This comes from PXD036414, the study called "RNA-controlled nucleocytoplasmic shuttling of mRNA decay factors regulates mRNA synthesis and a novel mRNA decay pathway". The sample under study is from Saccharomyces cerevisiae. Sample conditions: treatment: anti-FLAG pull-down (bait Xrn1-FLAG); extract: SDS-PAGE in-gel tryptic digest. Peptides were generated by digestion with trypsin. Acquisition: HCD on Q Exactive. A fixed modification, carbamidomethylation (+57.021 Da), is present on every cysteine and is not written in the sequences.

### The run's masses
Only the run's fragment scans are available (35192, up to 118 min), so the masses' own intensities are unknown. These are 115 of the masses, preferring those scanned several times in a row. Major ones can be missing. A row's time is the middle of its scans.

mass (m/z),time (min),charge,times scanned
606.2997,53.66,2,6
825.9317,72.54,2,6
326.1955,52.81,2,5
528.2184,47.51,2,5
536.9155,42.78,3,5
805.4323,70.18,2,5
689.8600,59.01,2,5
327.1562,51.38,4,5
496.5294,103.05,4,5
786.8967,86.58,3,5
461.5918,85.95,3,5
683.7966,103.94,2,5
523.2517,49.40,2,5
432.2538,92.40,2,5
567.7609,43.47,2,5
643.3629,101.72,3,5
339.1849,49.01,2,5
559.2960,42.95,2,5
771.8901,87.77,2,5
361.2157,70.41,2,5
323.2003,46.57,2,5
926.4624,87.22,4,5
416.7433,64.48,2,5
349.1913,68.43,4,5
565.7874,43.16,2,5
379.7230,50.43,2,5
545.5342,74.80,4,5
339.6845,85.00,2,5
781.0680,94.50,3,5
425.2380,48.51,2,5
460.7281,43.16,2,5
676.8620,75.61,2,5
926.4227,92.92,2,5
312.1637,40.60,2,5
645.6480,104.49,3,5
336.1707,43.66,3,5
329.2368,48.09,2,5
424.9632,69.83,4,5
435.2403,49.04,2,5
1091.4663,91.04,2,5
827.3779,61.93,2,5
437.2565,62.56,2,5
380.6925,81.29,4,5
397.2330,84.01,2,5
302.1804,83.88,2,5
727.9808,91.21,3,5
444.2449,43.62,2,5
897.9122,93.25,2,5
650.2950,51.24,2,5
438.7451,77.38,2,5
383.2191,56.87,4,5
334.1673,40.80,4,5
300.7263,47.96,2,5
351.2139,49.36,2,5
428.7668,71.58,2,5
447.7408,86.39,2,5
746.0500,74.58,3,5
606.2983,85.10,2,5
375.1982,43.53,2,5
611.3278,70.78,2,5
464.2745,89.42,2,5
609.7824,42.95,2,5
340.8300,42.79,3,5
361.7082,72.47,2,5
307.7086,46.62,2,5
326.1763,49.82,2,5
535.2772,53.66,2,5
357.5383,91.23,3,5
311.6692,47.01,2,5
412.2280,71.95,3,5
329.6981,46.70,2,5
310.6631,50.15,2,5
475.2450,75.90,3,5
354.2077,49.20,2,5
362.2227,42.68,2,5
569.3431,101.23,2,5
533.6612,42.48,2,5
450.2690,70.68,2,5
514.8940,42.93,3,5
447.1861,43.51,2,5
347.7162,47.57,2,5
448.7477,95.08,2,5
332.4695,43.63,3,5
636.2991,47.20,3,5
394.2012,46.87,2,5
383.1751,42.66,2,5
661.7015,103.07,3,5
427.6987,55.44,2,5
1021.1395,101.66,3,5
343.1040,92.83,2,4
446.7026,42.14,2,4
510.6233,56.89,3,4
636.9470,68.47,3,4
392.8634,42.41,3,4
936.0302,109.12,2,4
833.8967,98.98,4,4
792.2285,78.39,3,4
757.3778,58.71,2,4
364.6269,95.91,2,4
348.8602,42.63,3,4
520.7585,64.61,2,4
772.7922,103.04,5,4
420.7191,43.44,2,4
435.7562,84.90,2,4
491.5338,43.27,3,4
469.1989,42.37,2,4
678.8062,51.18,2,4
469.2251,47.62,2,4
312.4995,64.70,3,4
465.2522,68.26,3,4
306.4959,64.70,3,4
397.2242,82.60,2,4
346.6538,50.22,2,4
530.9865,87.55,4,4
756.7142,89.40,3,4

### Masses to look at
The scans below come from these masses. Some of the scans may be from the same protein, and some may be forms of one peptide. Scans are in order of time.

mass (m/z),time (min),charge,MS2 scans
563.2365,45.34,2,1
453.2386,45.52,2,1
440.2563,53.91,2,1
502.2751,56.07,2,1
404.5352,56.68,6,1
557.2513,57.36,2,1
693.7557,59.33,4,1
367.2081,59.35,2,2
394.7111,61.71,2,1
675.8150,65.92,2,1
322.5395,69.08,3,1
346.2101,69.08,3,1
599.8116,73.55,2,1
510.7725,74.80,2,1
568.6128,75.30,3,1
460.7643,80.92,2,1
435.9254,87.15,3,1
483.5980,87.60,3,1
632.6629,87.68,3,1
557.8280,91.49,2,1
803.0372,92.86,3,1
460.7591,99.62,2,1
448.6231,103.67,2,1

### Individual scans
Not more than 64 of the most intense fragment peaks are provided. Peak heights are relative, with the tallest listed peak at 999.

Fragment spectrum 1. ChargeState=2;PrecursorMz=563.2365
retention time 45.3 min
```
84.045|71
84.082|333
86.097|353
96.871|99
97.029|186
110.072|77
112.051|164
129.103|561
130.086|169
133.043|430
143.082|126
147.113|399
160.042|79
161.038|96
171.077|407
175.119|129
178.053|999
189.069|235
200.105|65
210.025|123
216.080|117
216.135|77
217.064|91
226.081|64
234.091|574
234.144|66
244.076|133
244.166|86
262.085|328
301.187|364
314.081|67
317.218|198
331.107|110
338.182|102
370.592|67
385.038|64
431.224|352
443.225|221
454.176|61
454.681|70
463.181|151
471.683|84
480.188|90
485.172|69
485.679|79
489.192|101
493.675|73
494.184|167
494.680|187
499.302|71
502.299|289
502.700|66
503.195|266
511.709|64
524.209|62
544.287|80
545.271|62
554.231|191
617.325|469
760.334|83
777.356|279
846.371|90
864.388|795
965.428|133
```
Candidates, best first:
- CTSCN(+0.98)GQGIK | 0.98
From: Mitochondrial protein import protein MAS5 (YDJ1, P25491)
Peak assignments: {"y8": 864.39, "a2": 234.09, "y1-H2O": 129.10, "y6": 617.33, "a1": 133.04, "y1": 147.11, "Imm-L/I": 86.10, "Imm-K-NH3": 84.08, "b2": 262.09, "y5": 502.30, "y7": 777.36, "y3": 317.22, "precursor-H2O^2+": 554.23, "y1-NH3": 130.09, "y9": 965.43, "b2-H2O": 244.08, "b3-H2O": 331.11, "y8-H2O": 846.37, "y7-NH3": 760.33, "Imm-Q-NH3": 84.05}

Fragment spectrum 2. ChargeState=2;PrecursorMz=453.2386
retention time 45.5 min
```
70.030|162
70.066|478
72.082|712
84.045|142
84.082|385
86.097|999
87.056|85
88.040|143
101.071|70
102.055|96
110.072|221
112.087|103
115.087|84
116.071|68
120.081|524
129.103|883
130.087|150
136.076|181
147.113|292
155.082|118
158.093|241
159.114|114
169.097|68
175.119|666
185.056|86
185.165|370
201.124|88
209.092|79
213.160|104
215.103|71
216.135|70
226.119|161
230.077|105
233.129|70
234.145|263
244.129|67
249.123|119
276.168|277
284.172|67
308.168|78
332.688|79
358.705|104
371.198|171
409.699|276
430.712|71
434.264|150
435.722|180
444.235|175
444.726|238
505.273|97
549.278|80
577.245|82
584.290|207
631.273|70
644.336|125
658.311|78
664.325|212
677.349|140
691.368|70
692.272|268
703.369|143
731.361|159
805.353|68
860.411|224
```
Candidates, best first:
- VDSVQTTR | 0.90
From: Resistance to glucose repression protein 1 (REG1, Q00816)
Peak assignments: {"Imm-V": 72.08, "y1": 175.12, "y2": 276.17, "y1-NH3": 158.09, "precursor-NH3^2+": 444.73, "precursor-H2O^2+": 444.24, "b7": 731.36, "Imm-D": 88.04, "Imm-Q-NH3": 84.05, "Imm-R-NH3": 112.09, "y4": 505.27, "b2": 215.10, "y6": 691.37, "Imm-Q": 101.07}

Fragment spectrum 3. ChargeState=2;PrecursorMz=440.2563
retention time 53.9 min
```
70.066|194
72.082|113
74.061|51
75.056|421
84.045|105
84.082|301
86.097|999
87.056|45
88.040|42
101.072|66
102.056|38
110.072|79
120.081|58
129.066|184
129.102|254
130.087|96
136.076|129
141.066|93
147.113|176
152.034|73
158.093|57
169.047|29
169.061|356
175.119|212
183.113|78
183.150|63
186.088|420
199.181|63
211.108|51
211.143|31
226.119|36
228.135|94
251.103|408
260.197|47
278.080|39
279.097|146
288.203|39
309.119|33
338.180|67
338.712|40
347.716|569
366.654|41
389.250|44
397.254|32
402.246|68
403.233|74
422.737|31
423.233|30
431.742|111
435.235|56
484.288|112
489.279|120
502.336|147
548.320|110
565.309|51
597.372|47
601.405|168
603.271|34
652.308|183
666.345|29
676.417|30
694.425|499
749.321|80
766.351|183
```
Candidates, best first:
- GQPLSHLK | 0.99
From: Delta(24(24(1)))-sterol reductase ERG4 (ERG4, P25340)
Peak assignments: {"Imm-L/I": 86.10, "y6^2+": 347.72, "y6": 694.43, "b2": 186.09, "b2-NH3": 169.06, "Imm-K-NH3": 84.08, "y1-H2O": 129.10, "Imm-P": 70.07, "y1": 147.11, "y4": 484.29, "precursor-NH3^2+": 431.74, "int PLSHL": 548.32, "Imm-Q-NH3": 84.05, "y1-NH3": 130.09, "Imm-H": 110.07, "y7-NH3^2+": 403.23, "int LSH": 338.18, "Imm-Q": 101.07, "int PL-CO": 183.15, "a2": 158.09, "int PLSH": 435.24, "y2": 260.20, "y5": 597.37, "y6-H2O^2+": 338.71, "int QP": 226.12, "y3": 397.25, "int PL": 211.14, "y6-H2O": 676.42}

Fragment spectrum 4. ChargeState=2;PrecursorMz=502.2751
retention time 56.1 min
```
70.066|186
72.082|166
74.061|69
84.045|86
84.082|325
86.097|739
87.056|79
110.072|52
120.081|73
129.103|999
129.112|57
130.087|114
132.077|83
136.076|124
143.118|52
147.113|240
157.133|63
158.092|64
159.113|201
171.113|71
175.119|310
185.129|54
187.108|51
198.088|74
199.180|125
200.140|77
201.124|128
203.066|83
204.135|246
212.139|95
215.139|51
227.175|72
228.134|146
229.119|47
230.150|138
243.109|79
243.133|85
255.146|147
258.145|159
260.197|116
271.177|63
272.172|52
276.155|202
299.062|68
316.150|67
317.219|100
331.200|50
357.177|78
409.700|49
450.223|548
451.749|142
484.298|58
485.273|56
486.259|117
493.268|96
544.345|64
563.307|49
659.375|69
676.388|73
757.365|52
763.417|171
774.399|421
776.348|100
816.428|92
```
Candidates, best first: unidentified

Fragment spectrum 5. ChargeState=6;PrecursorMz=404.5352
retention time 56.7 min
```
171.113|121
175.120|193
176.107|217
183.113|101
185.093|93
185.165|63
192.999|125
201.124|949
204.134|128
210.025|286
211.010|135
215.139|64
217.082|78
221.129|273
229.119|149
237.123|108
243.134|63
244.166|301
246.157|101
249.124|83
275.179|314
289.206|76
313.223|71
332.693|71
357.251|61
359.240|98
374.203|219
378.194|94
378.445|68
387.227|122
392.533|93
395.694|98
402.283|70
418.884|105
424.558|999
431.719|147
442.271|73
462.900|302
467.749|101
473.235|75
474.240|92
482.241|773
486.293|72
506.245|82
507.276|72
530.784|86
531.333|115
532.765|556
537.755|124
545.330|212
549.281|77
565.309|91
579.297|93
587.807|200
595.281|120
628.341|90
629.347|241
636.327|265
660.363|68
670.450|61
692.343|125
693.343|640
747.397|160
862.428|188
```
Candidates, best first: unidentified

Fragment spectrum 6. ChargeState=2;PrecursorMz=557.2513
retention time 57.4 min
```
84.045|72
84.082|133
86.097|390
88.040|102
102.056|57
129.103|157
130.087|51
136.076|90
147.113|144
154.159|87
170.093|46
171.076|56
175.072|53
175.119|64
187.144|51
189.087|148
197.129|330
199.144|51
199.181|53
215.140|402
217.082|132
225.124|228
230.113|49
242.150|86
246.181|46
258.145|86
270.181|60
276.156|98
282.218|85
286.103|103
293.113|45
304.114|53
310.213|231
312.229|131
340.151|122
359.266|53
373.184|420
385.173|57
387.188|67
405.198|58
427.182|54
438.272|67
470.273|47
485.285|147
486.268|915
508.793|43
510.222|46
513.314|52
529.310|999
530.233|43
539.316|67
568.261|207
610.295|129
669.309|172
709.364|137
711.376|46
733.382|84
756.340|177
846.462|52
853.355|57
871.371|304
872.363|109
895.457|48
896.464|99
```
Candidates, best first:
- ELDSTYEEK | 0.99
From: Serine/arginine (SR)-type shuttling mRNA binding protein HRB1 (HRB1, P38922)
Peak assignments: {"a2": 215.14, "Imm-L/I": 86.10, "y7": 871.37, "b2-H2O": 225.12, "y4": 568.26, "y6": 756.34, "y5": 669.31, "y1-H2O": 129.10, "y1": 147.11, "Imm-K-NH3": 84.08, "b3-H2O": 340.15, "Imm-D": 88.04, "y2": 276.16, "Imm-Y": 136.08, "y2-H2O": 258.15, "Imm-E-H2O": 84.05, "y3-H2O": 387.19, "y3": 405.20, "a1": 102.06, "y7-H2O": 853.36, "b4-H2O": 427.18, "y1-NH3": 130.09}
Likely also present: SESVVYQGSR, charge 2, m/z 556.27; its peaks: y1 175.12, b2 217.08, b3 304.11, y5 610.30, y6 709.36, y8 895.46

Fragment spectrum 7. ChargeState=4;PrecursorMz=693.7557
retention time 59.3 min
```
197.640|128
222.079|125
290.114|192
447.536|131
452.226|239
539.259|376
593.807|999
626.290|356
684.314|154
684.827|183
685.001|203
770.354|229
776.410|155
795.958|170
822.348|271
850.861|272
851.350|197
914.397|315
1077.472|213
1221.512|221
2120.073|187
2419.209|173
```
Candidates, best first: unknown

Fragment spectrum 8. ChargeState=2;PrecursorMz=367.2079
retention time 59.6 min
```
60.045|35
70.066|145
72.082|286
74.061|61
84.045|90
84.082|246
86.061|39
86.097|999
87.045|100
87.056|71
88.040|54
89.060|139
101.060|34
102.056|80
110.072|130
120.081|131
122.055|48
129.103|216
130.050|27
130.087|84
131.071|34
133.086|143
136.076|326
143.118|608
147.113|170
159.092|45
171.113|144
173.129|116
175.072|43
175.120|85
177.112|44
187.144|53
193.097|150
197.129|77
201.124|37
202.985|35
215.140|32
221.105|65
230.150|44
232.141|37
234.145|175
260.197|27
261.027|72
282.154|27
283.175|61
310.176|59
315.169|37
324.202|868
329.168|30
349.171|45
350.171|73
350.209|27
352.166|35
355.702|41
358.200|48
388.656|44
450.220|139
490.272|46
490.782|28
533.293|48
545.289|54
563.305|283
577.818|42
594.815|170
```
Candidates, best first:
- GLLTDSK | 0.95
From: Transposon Ty1-JR2 Gag-Pol polyprotein (TY1B-JR2, P47100) (or a close relative)
Peak assignments: {"Imm-L/I": 86.10, "a2": 143.12, "y5": 563.31, "Imm-K-NH3": 84.08, "y1-H2O": 129.10, "y2": 234.15, "y1": 147.11, "b2": 171.11, "y4": 450.22, "y1-NH3": 130.09, "Imm-T": 74.06, "Imm-D": 88.04, "y5-H2O": 545.29, "precursor-H2O^2+": 358.20, "y3": 349.17, "Imm-S": 60.05, "y5^2+": 282.15}

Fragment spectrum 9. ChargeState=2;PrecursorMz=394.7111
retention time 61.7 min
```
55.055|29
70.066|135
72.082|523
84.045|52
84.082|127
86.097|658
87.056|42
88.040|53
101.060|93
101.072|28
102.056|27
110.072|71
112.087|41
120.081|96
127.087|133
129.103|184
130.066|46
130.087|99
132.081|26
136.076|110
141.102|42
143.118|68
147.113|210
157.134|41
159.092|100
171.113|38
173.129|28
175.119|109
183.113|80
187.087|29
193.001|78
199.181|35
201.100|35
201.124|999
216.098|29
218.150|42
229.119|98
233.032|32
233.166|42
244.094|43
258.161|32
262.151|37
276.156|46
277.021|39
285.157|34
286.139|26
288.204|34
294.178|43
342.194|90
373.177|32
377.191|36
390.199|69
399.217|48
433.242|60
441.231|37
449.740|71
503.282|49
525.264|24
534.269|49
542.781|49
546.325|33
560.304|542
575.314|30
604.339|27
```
Candidates, best first:
- DLGLNEK | 0.98
From: GPN-loop GTPase 1 (NPA3, P47122)
Peak assignments: {"a2": 201.12, "Imm-L/I": 86.10, "y5": 560.30, "y1": 147.11, "y1-H2O": 129.10, "Imm-K-NH3": 84.08, "y1-NH3": 130.09, "b2": 229.12, "y3": 390.20, "int LG-CO": 143.12, "a1": 88.04, "Imm-E-H2O": 84.05, "y4": 503.28, "y2": 276.16, "int NE": 244.09, "Imm-N": 87.06, "int LG": 171.11, "int GLN": 285.16, "int NE-CO": 216.10, "Imm-E": 102.06, "b3": 286.14}

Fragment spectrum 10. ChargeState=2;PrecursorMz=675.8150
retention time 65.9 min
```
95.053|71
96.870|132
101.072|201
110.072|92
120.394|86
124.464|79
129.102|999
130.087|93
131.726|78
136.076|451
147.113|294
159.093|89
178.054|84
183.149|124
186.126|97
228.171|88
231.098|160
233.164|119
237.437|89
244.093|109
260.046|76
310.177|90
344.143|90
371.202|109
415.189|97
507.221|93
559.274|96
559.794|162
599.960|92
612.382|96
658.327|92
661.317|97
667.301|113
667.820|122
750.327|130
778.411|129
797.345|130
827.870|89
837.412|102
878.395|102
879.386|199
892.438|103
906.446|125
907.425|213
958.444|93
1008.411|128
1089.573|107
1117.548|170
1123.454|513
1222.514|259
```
Candidates, best first:
- KVDEYDQYYK | 0.99
From: GPN-loop GTPase 1 (NPA3, P47122)
Peak assignments: {"y1-H2O": 129.10, "y8": 1123.45, "Imm-Y": 136.08, "y1": 147.11, "y9": 1222.51, "Imm-Q": 101.07, "y6": 879.39, "b6": 750.33, "precursor-NH3^2+": 667.30, "b7": 878.40, "y1-NH3": 130.09, "int VDE": 344.14, "y2": 310.18, "b2": 228.17}

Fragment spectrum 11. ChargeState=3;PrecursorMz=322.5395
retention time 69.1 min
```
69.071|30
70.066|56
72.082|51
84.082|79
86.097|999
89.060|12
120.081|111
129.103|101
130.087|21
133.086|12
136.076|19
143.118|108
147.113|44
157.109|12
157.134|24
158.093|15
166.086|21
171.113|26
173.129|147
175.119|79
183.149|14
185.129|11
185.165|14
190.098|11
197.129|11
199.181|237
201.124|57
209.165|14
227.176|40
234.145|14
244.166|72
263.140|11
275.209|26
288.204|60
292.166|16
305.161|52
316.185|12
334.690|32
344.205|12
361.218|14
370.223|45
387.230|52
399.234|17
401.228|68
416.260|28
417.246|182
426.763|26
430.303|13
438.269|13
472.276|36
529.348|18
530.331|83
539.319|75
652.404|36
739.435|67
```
Candidates, best first:
- IISLTYKK | 0.99
From: 26S proteasome regulatory subunit RPN3 (RPN3, P40016)
Peak assignments: {"Imm-L/I": 86.10, "a2": 199.18, "int IS-CO": 173.13, "y1-H2O": 129.10, "Imm-K-NH3": 84.08, "y4": 539.32, "y6": 739.44, "int IS": 201.12, "y6^2+": 370.22, "y1": 147.11, "b2": 227.18, "y5": 652.40, "y2": 275.21, "y7^2+": 426.76, "y1-NH3": 130.09, "Imm-Y": 136.08, "int YK": 292.17, "y6-H2O^2+": 361.22, "b2-H2O": 209.17, "y3": 438.27}

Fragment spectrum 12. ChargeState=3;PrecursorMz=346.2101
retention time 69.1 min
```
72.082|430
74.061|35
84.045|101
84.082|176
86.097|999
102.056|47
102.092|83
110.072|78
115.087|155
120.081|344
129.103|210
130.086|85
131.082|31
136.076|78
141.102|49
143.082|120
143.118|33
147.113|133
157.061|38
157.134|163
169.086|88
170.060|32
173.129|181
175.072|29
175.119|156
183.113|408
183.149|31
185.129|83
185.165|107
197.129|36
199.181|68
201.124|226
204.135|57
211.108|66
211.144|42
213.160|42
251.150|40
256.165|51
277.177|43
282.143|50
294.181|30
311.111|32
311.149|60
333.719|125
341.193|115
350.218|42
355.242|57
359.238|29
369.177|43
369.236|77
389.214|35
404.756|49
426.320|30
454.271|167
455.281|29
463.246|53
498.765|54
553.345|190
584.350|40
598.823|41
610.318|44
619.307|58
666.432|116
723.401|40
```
Candidates, best first:
- EVAALVIHGK | 0.99
From: 3-hydroxy-3-methylglutaryl-coenzyme A reductase 1 (HMG1, P12683)
Peak assignments: {"Imm-L/I": 86.10, "Imm-V": 72.08, "a2": 201.12, "y1-H2O": 129.10, "y5": 553.35, "Imm-K-NH3": 84.08, "int AL-CO": 157.13, "int AA-CO": 115.09, "y1": 147.11, "y6^2+": 333.72, "int AA": 143.08, "y6": 666.43, "y3": 341.19, "int LV-CO": 185.17, "Imm-E-H2O": 84.05, "y1-NH3": 130.09, "int AL": 185.13, "Imm-H": 110.07, "y7^2+": 369.24, "b2-H2O": 211.11, "y2": 204.14, "int AAL": 256.17, "b3-H2O": 282.14, "y8^2+": 404.76, "a1": 102.06, "y5^2+": 277.18, "int VIH": 350.22, "int LV": 213.16, "int IH": 251.15, "y1^2+": 74.06}

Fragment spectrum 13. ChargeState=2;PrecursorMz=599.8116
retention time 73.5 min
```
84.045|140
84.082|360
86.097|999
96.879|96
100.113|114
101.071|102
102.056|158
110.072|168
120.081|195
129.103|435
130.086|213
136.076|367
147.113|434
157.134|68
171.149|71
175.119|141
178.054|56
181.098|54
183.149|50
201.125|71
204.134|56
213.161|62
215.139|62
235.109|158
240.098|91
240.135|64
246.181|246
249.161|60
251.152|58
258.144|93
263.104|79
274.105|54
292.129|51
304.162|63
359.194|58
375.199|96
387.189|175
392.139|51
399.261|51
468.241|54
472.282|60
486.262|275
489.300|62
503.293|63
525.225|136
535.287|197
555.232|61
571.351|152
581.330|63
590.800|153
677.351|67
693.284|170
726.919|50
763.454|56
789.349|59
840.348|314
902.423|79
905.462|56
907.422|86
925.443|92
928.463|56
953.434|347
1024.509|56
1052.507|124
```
Candidates, best first:
- EYREDFIVK | 0.95
From: Elongator complex protein 3 (ELP3, Q02908)
Peak assignments: {"Imm-L/I": 86.10, "y1-H2O": 129.10, "y1": 147.11, "Imm-Y": 136.08, "Imm-K-NH3": 84.08, "b7": 953.43, "b6": 840.35, "y2": 246.18, "y1-NH3": 130.09, "y8^2+": 535.29, "Imm-F": 120.08, "b5": 693.28, "a1": 102.06, "int DF-CO": 235.11, "precursor-H2O^2+": 590.80, "Imm-E-H2O": 84.05, "b8": 1052.51, "a7": 925.44, "int DF": 263.10, "int IV": 213.16, "a8": 1024.51}

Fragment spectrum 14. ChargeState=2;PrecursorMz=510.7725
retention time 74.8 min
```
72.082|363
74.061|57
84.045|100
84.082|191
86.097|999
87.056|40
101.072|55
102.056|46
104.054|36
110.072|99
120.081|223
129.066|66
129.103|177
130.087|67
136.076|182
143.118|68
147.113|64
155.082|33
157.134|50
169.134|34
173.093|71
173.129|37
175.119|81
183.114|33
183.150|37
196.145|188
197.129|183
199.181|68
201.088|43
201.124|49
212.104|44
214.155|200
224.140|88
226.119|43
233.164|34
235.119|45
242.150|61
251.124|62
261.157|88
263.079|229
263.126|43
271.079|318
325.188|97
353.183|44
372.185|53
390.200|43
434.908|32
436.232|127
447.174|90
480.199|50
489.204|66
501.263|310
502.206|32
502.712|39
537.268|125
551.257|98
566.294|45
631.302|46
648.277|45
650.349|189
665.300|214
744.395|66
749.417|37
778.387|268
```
Candidates, best first:
- EAAVLFENK | 0.99
From: BTB/POZ domain-containing protein YLR108C (YLR108C, Q12259)
Peak assignments: {"Imm-L/I": 86.10, "Imm-V": 72.08, "Imm-F": 120.08, "Imm-K-NH3": 84.08, "y5": 650.35, "y1-H2O": 129.10, "y4": 537.27, "Imm-E-H2O": 84.05, "y2": 261.16, "a2": 173.09, "y1-NH3": 130.09, "y1": 147.11, "int AAV": 242.15, "y3-H2O": 372.19, "a1": 102.06, "b4-H2O": 353.18, "b2": 201.09, "y3": 390.20, "Imm-N": 87.06, "y6": 749.42}

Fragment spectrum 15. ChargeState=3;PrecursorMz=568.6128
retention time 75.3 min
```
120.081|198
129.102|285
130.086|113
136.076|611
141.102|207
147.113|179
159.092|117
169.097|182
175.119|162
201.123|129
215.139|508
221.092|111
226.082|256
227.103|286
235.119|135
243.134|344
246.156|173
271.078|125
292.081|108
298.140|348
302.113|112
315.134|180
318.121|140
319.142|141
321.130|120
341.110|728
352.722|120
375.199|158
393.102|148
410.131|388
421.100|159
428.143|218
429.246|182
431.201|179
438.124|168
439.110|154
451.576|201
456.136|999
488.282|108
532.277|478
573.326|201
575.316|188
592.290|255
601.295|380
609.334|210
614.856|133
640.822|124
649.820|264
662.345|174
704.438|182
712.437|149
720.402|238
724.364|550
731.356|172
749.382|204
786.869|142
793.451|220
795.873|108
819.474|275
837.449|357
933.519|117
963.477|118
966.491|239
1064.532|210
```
Candidates, best first:
- LEYPHTDVSSSLEAR | 0.99
From: 26S proteasome regulatory subunit RPN3 (RPN3, P40016)
Peak assignments: {"Imm-Y": 136.08, "a2": 215.14, "y11^2+": 601.30, "b2": 243.13, "y12^2+": 649.82, "y11-H2O^2+": 592.29, "y10": 1064.53, "y7": 749.38, "y5": 575.32, "y6": 662.35, "y2": 246.16, "y13^2+": 731.36, "y1": 175.12, "y3": 375.20, "y14-H2O^2+": 786.87, "y12-H2O^2+": 640.82, "y9": 963.48, "y14^2+": 795.87, "y4": 488.28}

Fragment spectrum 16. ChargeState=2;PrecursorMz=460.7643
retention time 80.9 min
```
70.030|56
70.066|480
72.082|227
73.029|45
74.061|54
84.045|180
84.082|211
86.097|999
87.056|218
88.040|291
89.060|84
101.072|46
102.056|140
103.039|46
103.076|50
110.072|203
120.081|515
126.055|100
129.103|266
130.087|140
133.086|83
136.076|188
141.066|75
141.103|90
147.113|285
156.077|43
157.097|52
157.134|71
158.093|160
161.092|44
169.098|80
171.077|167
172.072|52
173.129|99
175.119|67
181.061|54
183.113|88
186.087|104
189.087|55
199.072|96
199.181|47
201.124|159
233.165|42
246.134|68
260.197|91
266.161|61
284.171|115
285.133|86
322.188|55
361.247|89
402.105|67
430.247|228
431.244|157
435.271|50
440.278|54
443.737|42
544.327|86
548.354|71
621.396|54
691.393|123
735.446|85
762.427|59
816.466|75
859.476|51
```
Candidates, best first:
- NANFITLK | 0.98
From: Replication factor A protein 1 (RFA1, P22336)
Peak assignments: {"Imm-L/I": 86.10, "Imm-F": 120.08, "y1": 147.11, "y1-H2O": 129.10, "a1": 87.06, "Imm-K-NH3": 84.08, "a2": 158.09, "y1-NH3": 130.09, "b2": 186.09, "y2": 260.20, "y3": 361.25, "y6": 735.45, "Imm-T": 74.06, "y5": 621.40}
Likely also present: ESNTSPAFIFHK, charge 3, m/z 459.90; its peaks: y2 284.17, y3 431.24, y4 544.33, y5 691.39, y6 762.43

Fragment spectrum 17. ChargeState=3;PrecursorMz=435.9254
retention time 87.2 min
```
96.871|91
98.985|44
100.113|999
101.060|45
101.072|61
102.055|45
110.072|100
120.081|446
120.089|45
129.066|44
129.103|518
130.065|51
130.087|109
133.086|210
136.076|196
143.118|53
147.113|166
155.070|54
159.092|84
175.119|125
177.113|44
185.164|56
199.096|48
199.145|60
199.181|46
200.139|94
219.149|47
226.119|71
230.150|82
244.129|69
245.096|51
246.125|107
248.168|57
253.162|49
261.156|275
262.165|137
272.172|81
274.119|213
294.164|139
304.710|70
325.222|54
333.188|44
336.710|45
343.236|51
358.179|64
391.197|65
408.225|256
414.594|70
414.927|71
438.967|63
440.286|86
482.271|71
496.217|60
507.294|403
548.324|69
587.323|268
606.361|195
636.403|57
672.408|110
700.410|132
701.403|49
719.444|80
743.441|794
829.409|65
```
Candidates, best first:
- TKLPM(+15.99)IVVFNK | 0.99
From: GPN-loop GTPase 1 (NPA3, P47122)
Peak assignments: {"y1-H2O": 129.10, "Imm-F": 120.08, "y4": 507.29, "y2": 261.16, "b5": 587.32, "y3": 408.23, "y5": 606.36, "y1": 147.11, "b5^2+": 294.16, "b6": 700.41, "a6": 672.41, "y1-NH3": 130.09, "b4": 440.29, "b2": 230.15, "y6": 719.44, "precursor-CH4SO^3+ isotope": 414.93, "y8^2+": 482.27, "precursor-CH4SO^3+": 414.59, "y2-NH3": 244.13, "y3-NH3": 391.20, "int LPM(+15.99)": 358.18, "b3-H2O": 325.22, "b3": 343.24}

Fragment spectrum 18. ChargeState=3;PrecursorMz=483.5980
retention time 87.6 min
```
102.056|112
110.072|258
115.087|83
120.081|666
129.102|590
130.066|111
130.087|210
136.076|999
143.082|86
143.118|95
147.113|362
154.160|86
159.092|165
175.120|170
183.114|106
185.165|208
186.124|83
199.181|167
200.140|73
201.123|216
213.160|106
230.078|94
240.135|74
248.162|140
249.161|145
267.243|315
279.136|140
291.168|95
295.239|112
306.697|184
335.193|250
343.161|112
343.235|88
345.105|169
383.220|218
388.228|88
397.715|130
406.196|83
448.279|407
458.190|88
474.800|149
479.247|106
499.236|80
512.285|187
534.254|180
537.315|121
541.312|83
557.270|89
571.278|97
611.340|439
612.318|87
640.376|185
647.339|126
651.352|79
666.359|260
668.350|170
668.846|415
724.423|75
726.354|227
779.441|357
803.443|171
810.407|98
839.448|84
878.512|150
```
Candidates, best first:
- LDNDLVIESFRK | 0.99
From: [Pyruvate dehydrogenase [acetyl-transferring]]-phosphatase 1, mitochondrial (PTC5, Q12511)
Peak assignments: {"Imm-F": 120.08, "y1-H2O": 129.10, "y1": 147.11, "y6": 779.44, "y5": 666.36, "a2": 201.12, "y1-NH3": 130.09, "y11^2+": 668.35, "int DND": 345.11, "y7": 878.51, "y4": 537.32, "b3": 343.16, "Imm-E": 102.06, "b5": 571.28, "b4": 458.19}

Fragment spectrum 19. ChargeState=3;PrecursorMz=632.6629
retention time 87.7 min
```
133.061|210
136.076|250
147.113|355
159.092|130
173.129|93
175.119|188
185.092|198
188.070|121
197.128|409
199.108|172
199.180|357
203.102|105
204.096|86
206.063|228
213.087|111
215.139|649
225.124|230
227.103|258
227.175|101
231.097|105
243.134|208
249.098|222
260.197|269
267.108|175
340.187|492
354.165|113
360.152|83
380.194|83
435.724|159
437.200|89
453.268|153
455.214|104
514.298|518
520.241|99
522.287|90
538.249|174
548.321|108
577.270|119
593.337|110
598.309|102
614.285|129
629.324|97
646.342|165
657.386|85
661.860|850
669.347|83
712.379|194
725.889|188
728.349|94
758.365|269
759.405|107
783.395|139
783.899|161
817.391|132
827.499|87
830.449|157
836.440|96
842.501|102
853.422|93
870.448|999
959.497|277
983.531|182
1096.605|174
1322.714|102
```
Candidates, best first:
- ELETTPELLPNHEVFK | 0.99
From: BTB/POZ domain-containing protein YLR108C (YLR108C, Q12259)
Peak assignments: {"y7": 870.45, "y11^2+": 661.86, "a2": 215.14, "int PEL": 340.19, "y3^2+": 197.13, "y1": 147.11, "b2-H2O": 225.12, "b2": 243.13, "y12^2+": 712.38, "y8": 983.53, "y9": 1096.61, "y7^2+": 435.72, "int PELL": 453.27, "int PNHEV": 577.27, "b3-H2O": 354.17, "b4-H2O": 455.21, "y11": 1322.71, "y7-NH3": 853.42, "y4": 522.29}

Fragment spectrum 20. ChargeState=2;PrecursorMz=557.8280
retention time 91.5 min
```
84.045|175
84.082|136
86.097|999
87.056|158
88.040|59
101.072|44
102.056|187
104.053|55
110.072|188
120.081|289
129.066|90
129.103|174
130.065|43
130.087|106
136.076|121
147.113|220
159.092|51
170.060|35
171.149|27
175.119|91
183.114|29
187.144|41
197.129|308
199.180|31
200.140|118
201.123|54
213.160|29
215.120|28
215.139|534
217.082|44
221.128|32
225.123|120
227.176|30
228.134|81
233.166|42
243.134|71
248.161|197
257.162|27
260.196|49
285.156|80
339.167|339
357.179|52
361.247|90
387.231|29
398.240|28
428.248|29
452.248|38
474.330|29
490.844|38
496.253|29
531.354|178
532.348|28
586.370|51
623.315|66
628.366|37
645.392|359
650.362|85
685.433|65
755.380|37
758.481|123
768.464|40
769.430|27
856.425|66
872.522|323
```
Candidates, best first:
- EINLNGLITK | 0.99
From: Elongator complex protein 3 (ELP3, Q02908)
Peak assignments: {"Imm-L/I": 86.10, "a2": 215.14, "y6": 645.39, "b3-H2O": 339.17, "y8": 872.52, "y1": 147.11, "y2": 248.16, "a1": 102.06, "y5": 531.35, "Imm-E-H2O": 84.05, "y1-H2O": 129.10, "Imm-N": 87.06, "Imm-K-NH3": 84.08, "y7": 758.48, "b2-H2O": 225.12, "int IN-CO": 200.14, "y1-NH3": 130.09, "y3": 361.25, "int IN": 228.13, "int LNG": 285.16, "b2": 243.13, "b6-H2O": 623.32, "b3": 357.18, "b4-H2O": 452.25, "y6-NH3": 628.37, "int LI-CO": 199.18, "int LI": 227.18, "y4": 474.33, "y8-NH3^2+": 428.25, "int LNGL": 398.24}

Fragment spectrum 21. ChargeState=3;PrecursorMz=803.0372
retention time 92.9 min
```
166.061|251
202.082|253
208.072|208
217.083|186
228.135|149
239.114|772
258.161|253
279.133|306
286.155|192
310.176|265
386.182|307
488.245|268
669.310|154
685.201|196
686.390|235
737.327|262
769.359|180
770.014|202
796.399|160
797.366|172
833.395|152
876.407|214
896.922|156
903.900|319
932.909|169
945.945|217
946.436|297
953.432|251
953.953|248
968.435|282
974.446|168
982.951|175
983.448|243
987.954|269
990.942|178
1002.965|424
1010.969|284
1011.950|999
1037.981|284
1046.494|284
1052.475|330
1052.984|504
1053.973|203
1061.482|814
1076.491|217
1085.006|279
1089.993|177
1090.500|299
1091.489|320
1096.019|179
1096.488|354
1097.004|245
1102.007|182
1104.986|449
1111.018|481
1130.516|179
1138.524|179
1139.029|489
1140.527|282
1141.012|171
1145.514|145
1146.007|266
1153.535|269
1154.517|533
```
Candidates, best first: not identified

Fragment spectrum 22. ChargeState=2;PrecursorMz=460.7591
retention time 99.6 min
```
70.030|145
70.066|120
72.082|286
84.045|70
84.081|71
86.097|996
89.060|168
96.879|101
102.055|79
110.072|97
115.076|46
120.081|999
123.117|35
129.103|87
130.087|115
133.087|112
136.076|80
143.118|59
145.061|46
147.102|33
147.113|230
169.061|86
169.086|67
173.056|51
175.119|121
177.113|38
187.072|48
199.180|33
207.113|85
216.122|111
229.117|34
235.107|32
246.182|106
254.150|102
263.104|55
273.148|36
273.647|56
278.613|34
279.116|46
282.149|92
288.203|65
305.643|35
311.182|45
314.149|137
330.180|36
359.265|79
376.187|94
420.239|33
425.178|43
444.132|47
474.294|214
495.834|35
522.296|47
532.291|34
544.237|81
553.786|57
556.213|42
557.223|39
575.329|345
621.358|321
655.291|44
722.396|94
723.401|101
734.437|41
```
Candidates, best first:
- EGIFDLVK | 0.99
From: Ubiquitin fusion degradation protein 4 (UFD4, P33202)
Peak assignments: {"Imm-F": 120.08, "Imm-L/I": 86.10, "y5": 621.36, "Imm-V": 72.08, "y1": 147.11, "y4": 474.29, "y1-NH3": 130.09, "y2": 246.18, "int IFD": 376.19, "b3-H2O": 282.15, "y1-H2O": 129.10, "b2-H2O": 169.06, "b5-H2O": 544.24, "a1": 102.06, "y3": 359.27, "Imm-K-NH3": 84.08, "Imm-E-H2O": 84.05, "int FD": 263.10, "b2": 187.07, "y5^2+": 311.18, "y6": 734.44, "int DL": 229.12, "int FD-CO": 235.11}

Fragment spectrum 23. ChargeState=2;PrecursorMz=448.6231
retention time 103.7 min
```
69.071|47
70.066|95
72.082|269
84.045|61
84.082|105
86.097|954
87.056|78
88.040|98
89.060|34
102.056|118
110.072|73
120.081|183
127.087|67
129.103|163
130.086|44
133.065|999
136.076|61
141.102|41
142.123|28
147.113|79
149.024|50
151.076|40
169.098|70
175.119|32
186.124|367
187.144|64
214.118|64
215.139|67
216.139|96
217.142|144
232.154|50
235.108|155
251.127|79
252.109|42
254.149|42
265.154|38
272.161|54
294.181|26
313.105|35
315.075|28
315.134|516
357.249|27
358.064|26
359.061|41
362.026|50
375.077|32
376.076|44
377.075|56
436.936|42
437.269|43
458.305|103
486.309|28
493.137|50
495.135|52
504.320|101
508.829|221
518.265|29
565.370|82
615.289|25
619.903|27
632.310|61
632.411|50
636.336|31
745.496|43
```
Candidates, best first: no confident match

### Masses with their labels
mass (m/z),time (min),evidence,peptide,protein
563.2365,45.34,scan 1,CTSCN(+0.98)GQGIK,YDJ1
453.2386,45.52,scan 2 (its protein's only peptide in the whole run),VDSVQTTR,REG1 (rests on one peptide)
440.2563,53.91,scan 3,GQPLSHLK,ERG4
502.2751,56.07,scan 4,unassigned,-
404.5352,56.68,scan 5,unassigned,-
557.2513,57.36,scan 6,ELDSTYEEK,HRB1
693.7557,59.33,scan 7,unassigned,-
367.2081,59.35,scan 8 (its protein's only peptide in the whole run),GLLTDSK,TY1B-JR2 (or a close relative) (rests on one peptide)
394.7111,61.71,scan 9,DLGLNEK,NPA3
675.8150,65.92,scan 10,KVDEYDQYYK,NPA3
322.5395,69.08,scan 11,IISLTYKK,RPN3
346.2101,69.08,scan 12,EVAALVIHGK,HMG1
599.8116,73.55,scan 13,EYREDFIVK,ELP3
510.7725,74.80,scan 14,EAAVLFENK,YLR108C
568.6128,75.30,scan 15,LEYPHTDVSSSLEAR,RPN3
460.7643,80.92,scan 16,NANFITLK,RFA1
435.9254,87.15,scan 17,TKLPM(+15.99)IVVFNK,NPA3
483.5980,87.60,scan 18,LDNDLVIESFRK,PTC5
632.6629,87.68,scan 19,ELETTPELLPNHEVFK,YLR108C
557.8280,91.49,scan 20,EINLNGLITK,ELP3
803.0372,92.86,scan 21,unassigned,-
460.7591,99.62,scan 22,EGIFDLVK,UFD4
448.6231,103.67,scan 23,unassigned,-

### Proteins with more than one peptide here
- Scans 9, 10 and 17: 3 peptides of GPN-loop GTPase 1 (NPA3, P47122). These scans cover residues 164-174, 255-264 and 292-298 of its 385 residues.
- Scans 11 and 15: 2 peptides of 26S proteasome regulatory subunit RPN3 (RPN3, P40016). These scans cover residues 257-271 and 394-401 of its 523 residues.
- Scans 13 and 20: 2 peptides of Elongator complex protein 3 (ELP3, Q02908). These scans cover residues 44-53 and 189-197 of its 557 residues.
- Scans 14 and 19: 2 peptides of BTB/POZ domain-containing protein YLR108C (YLR108C, Q12259). These scans cover residues 14-29 and 354-362 of its 485 residues.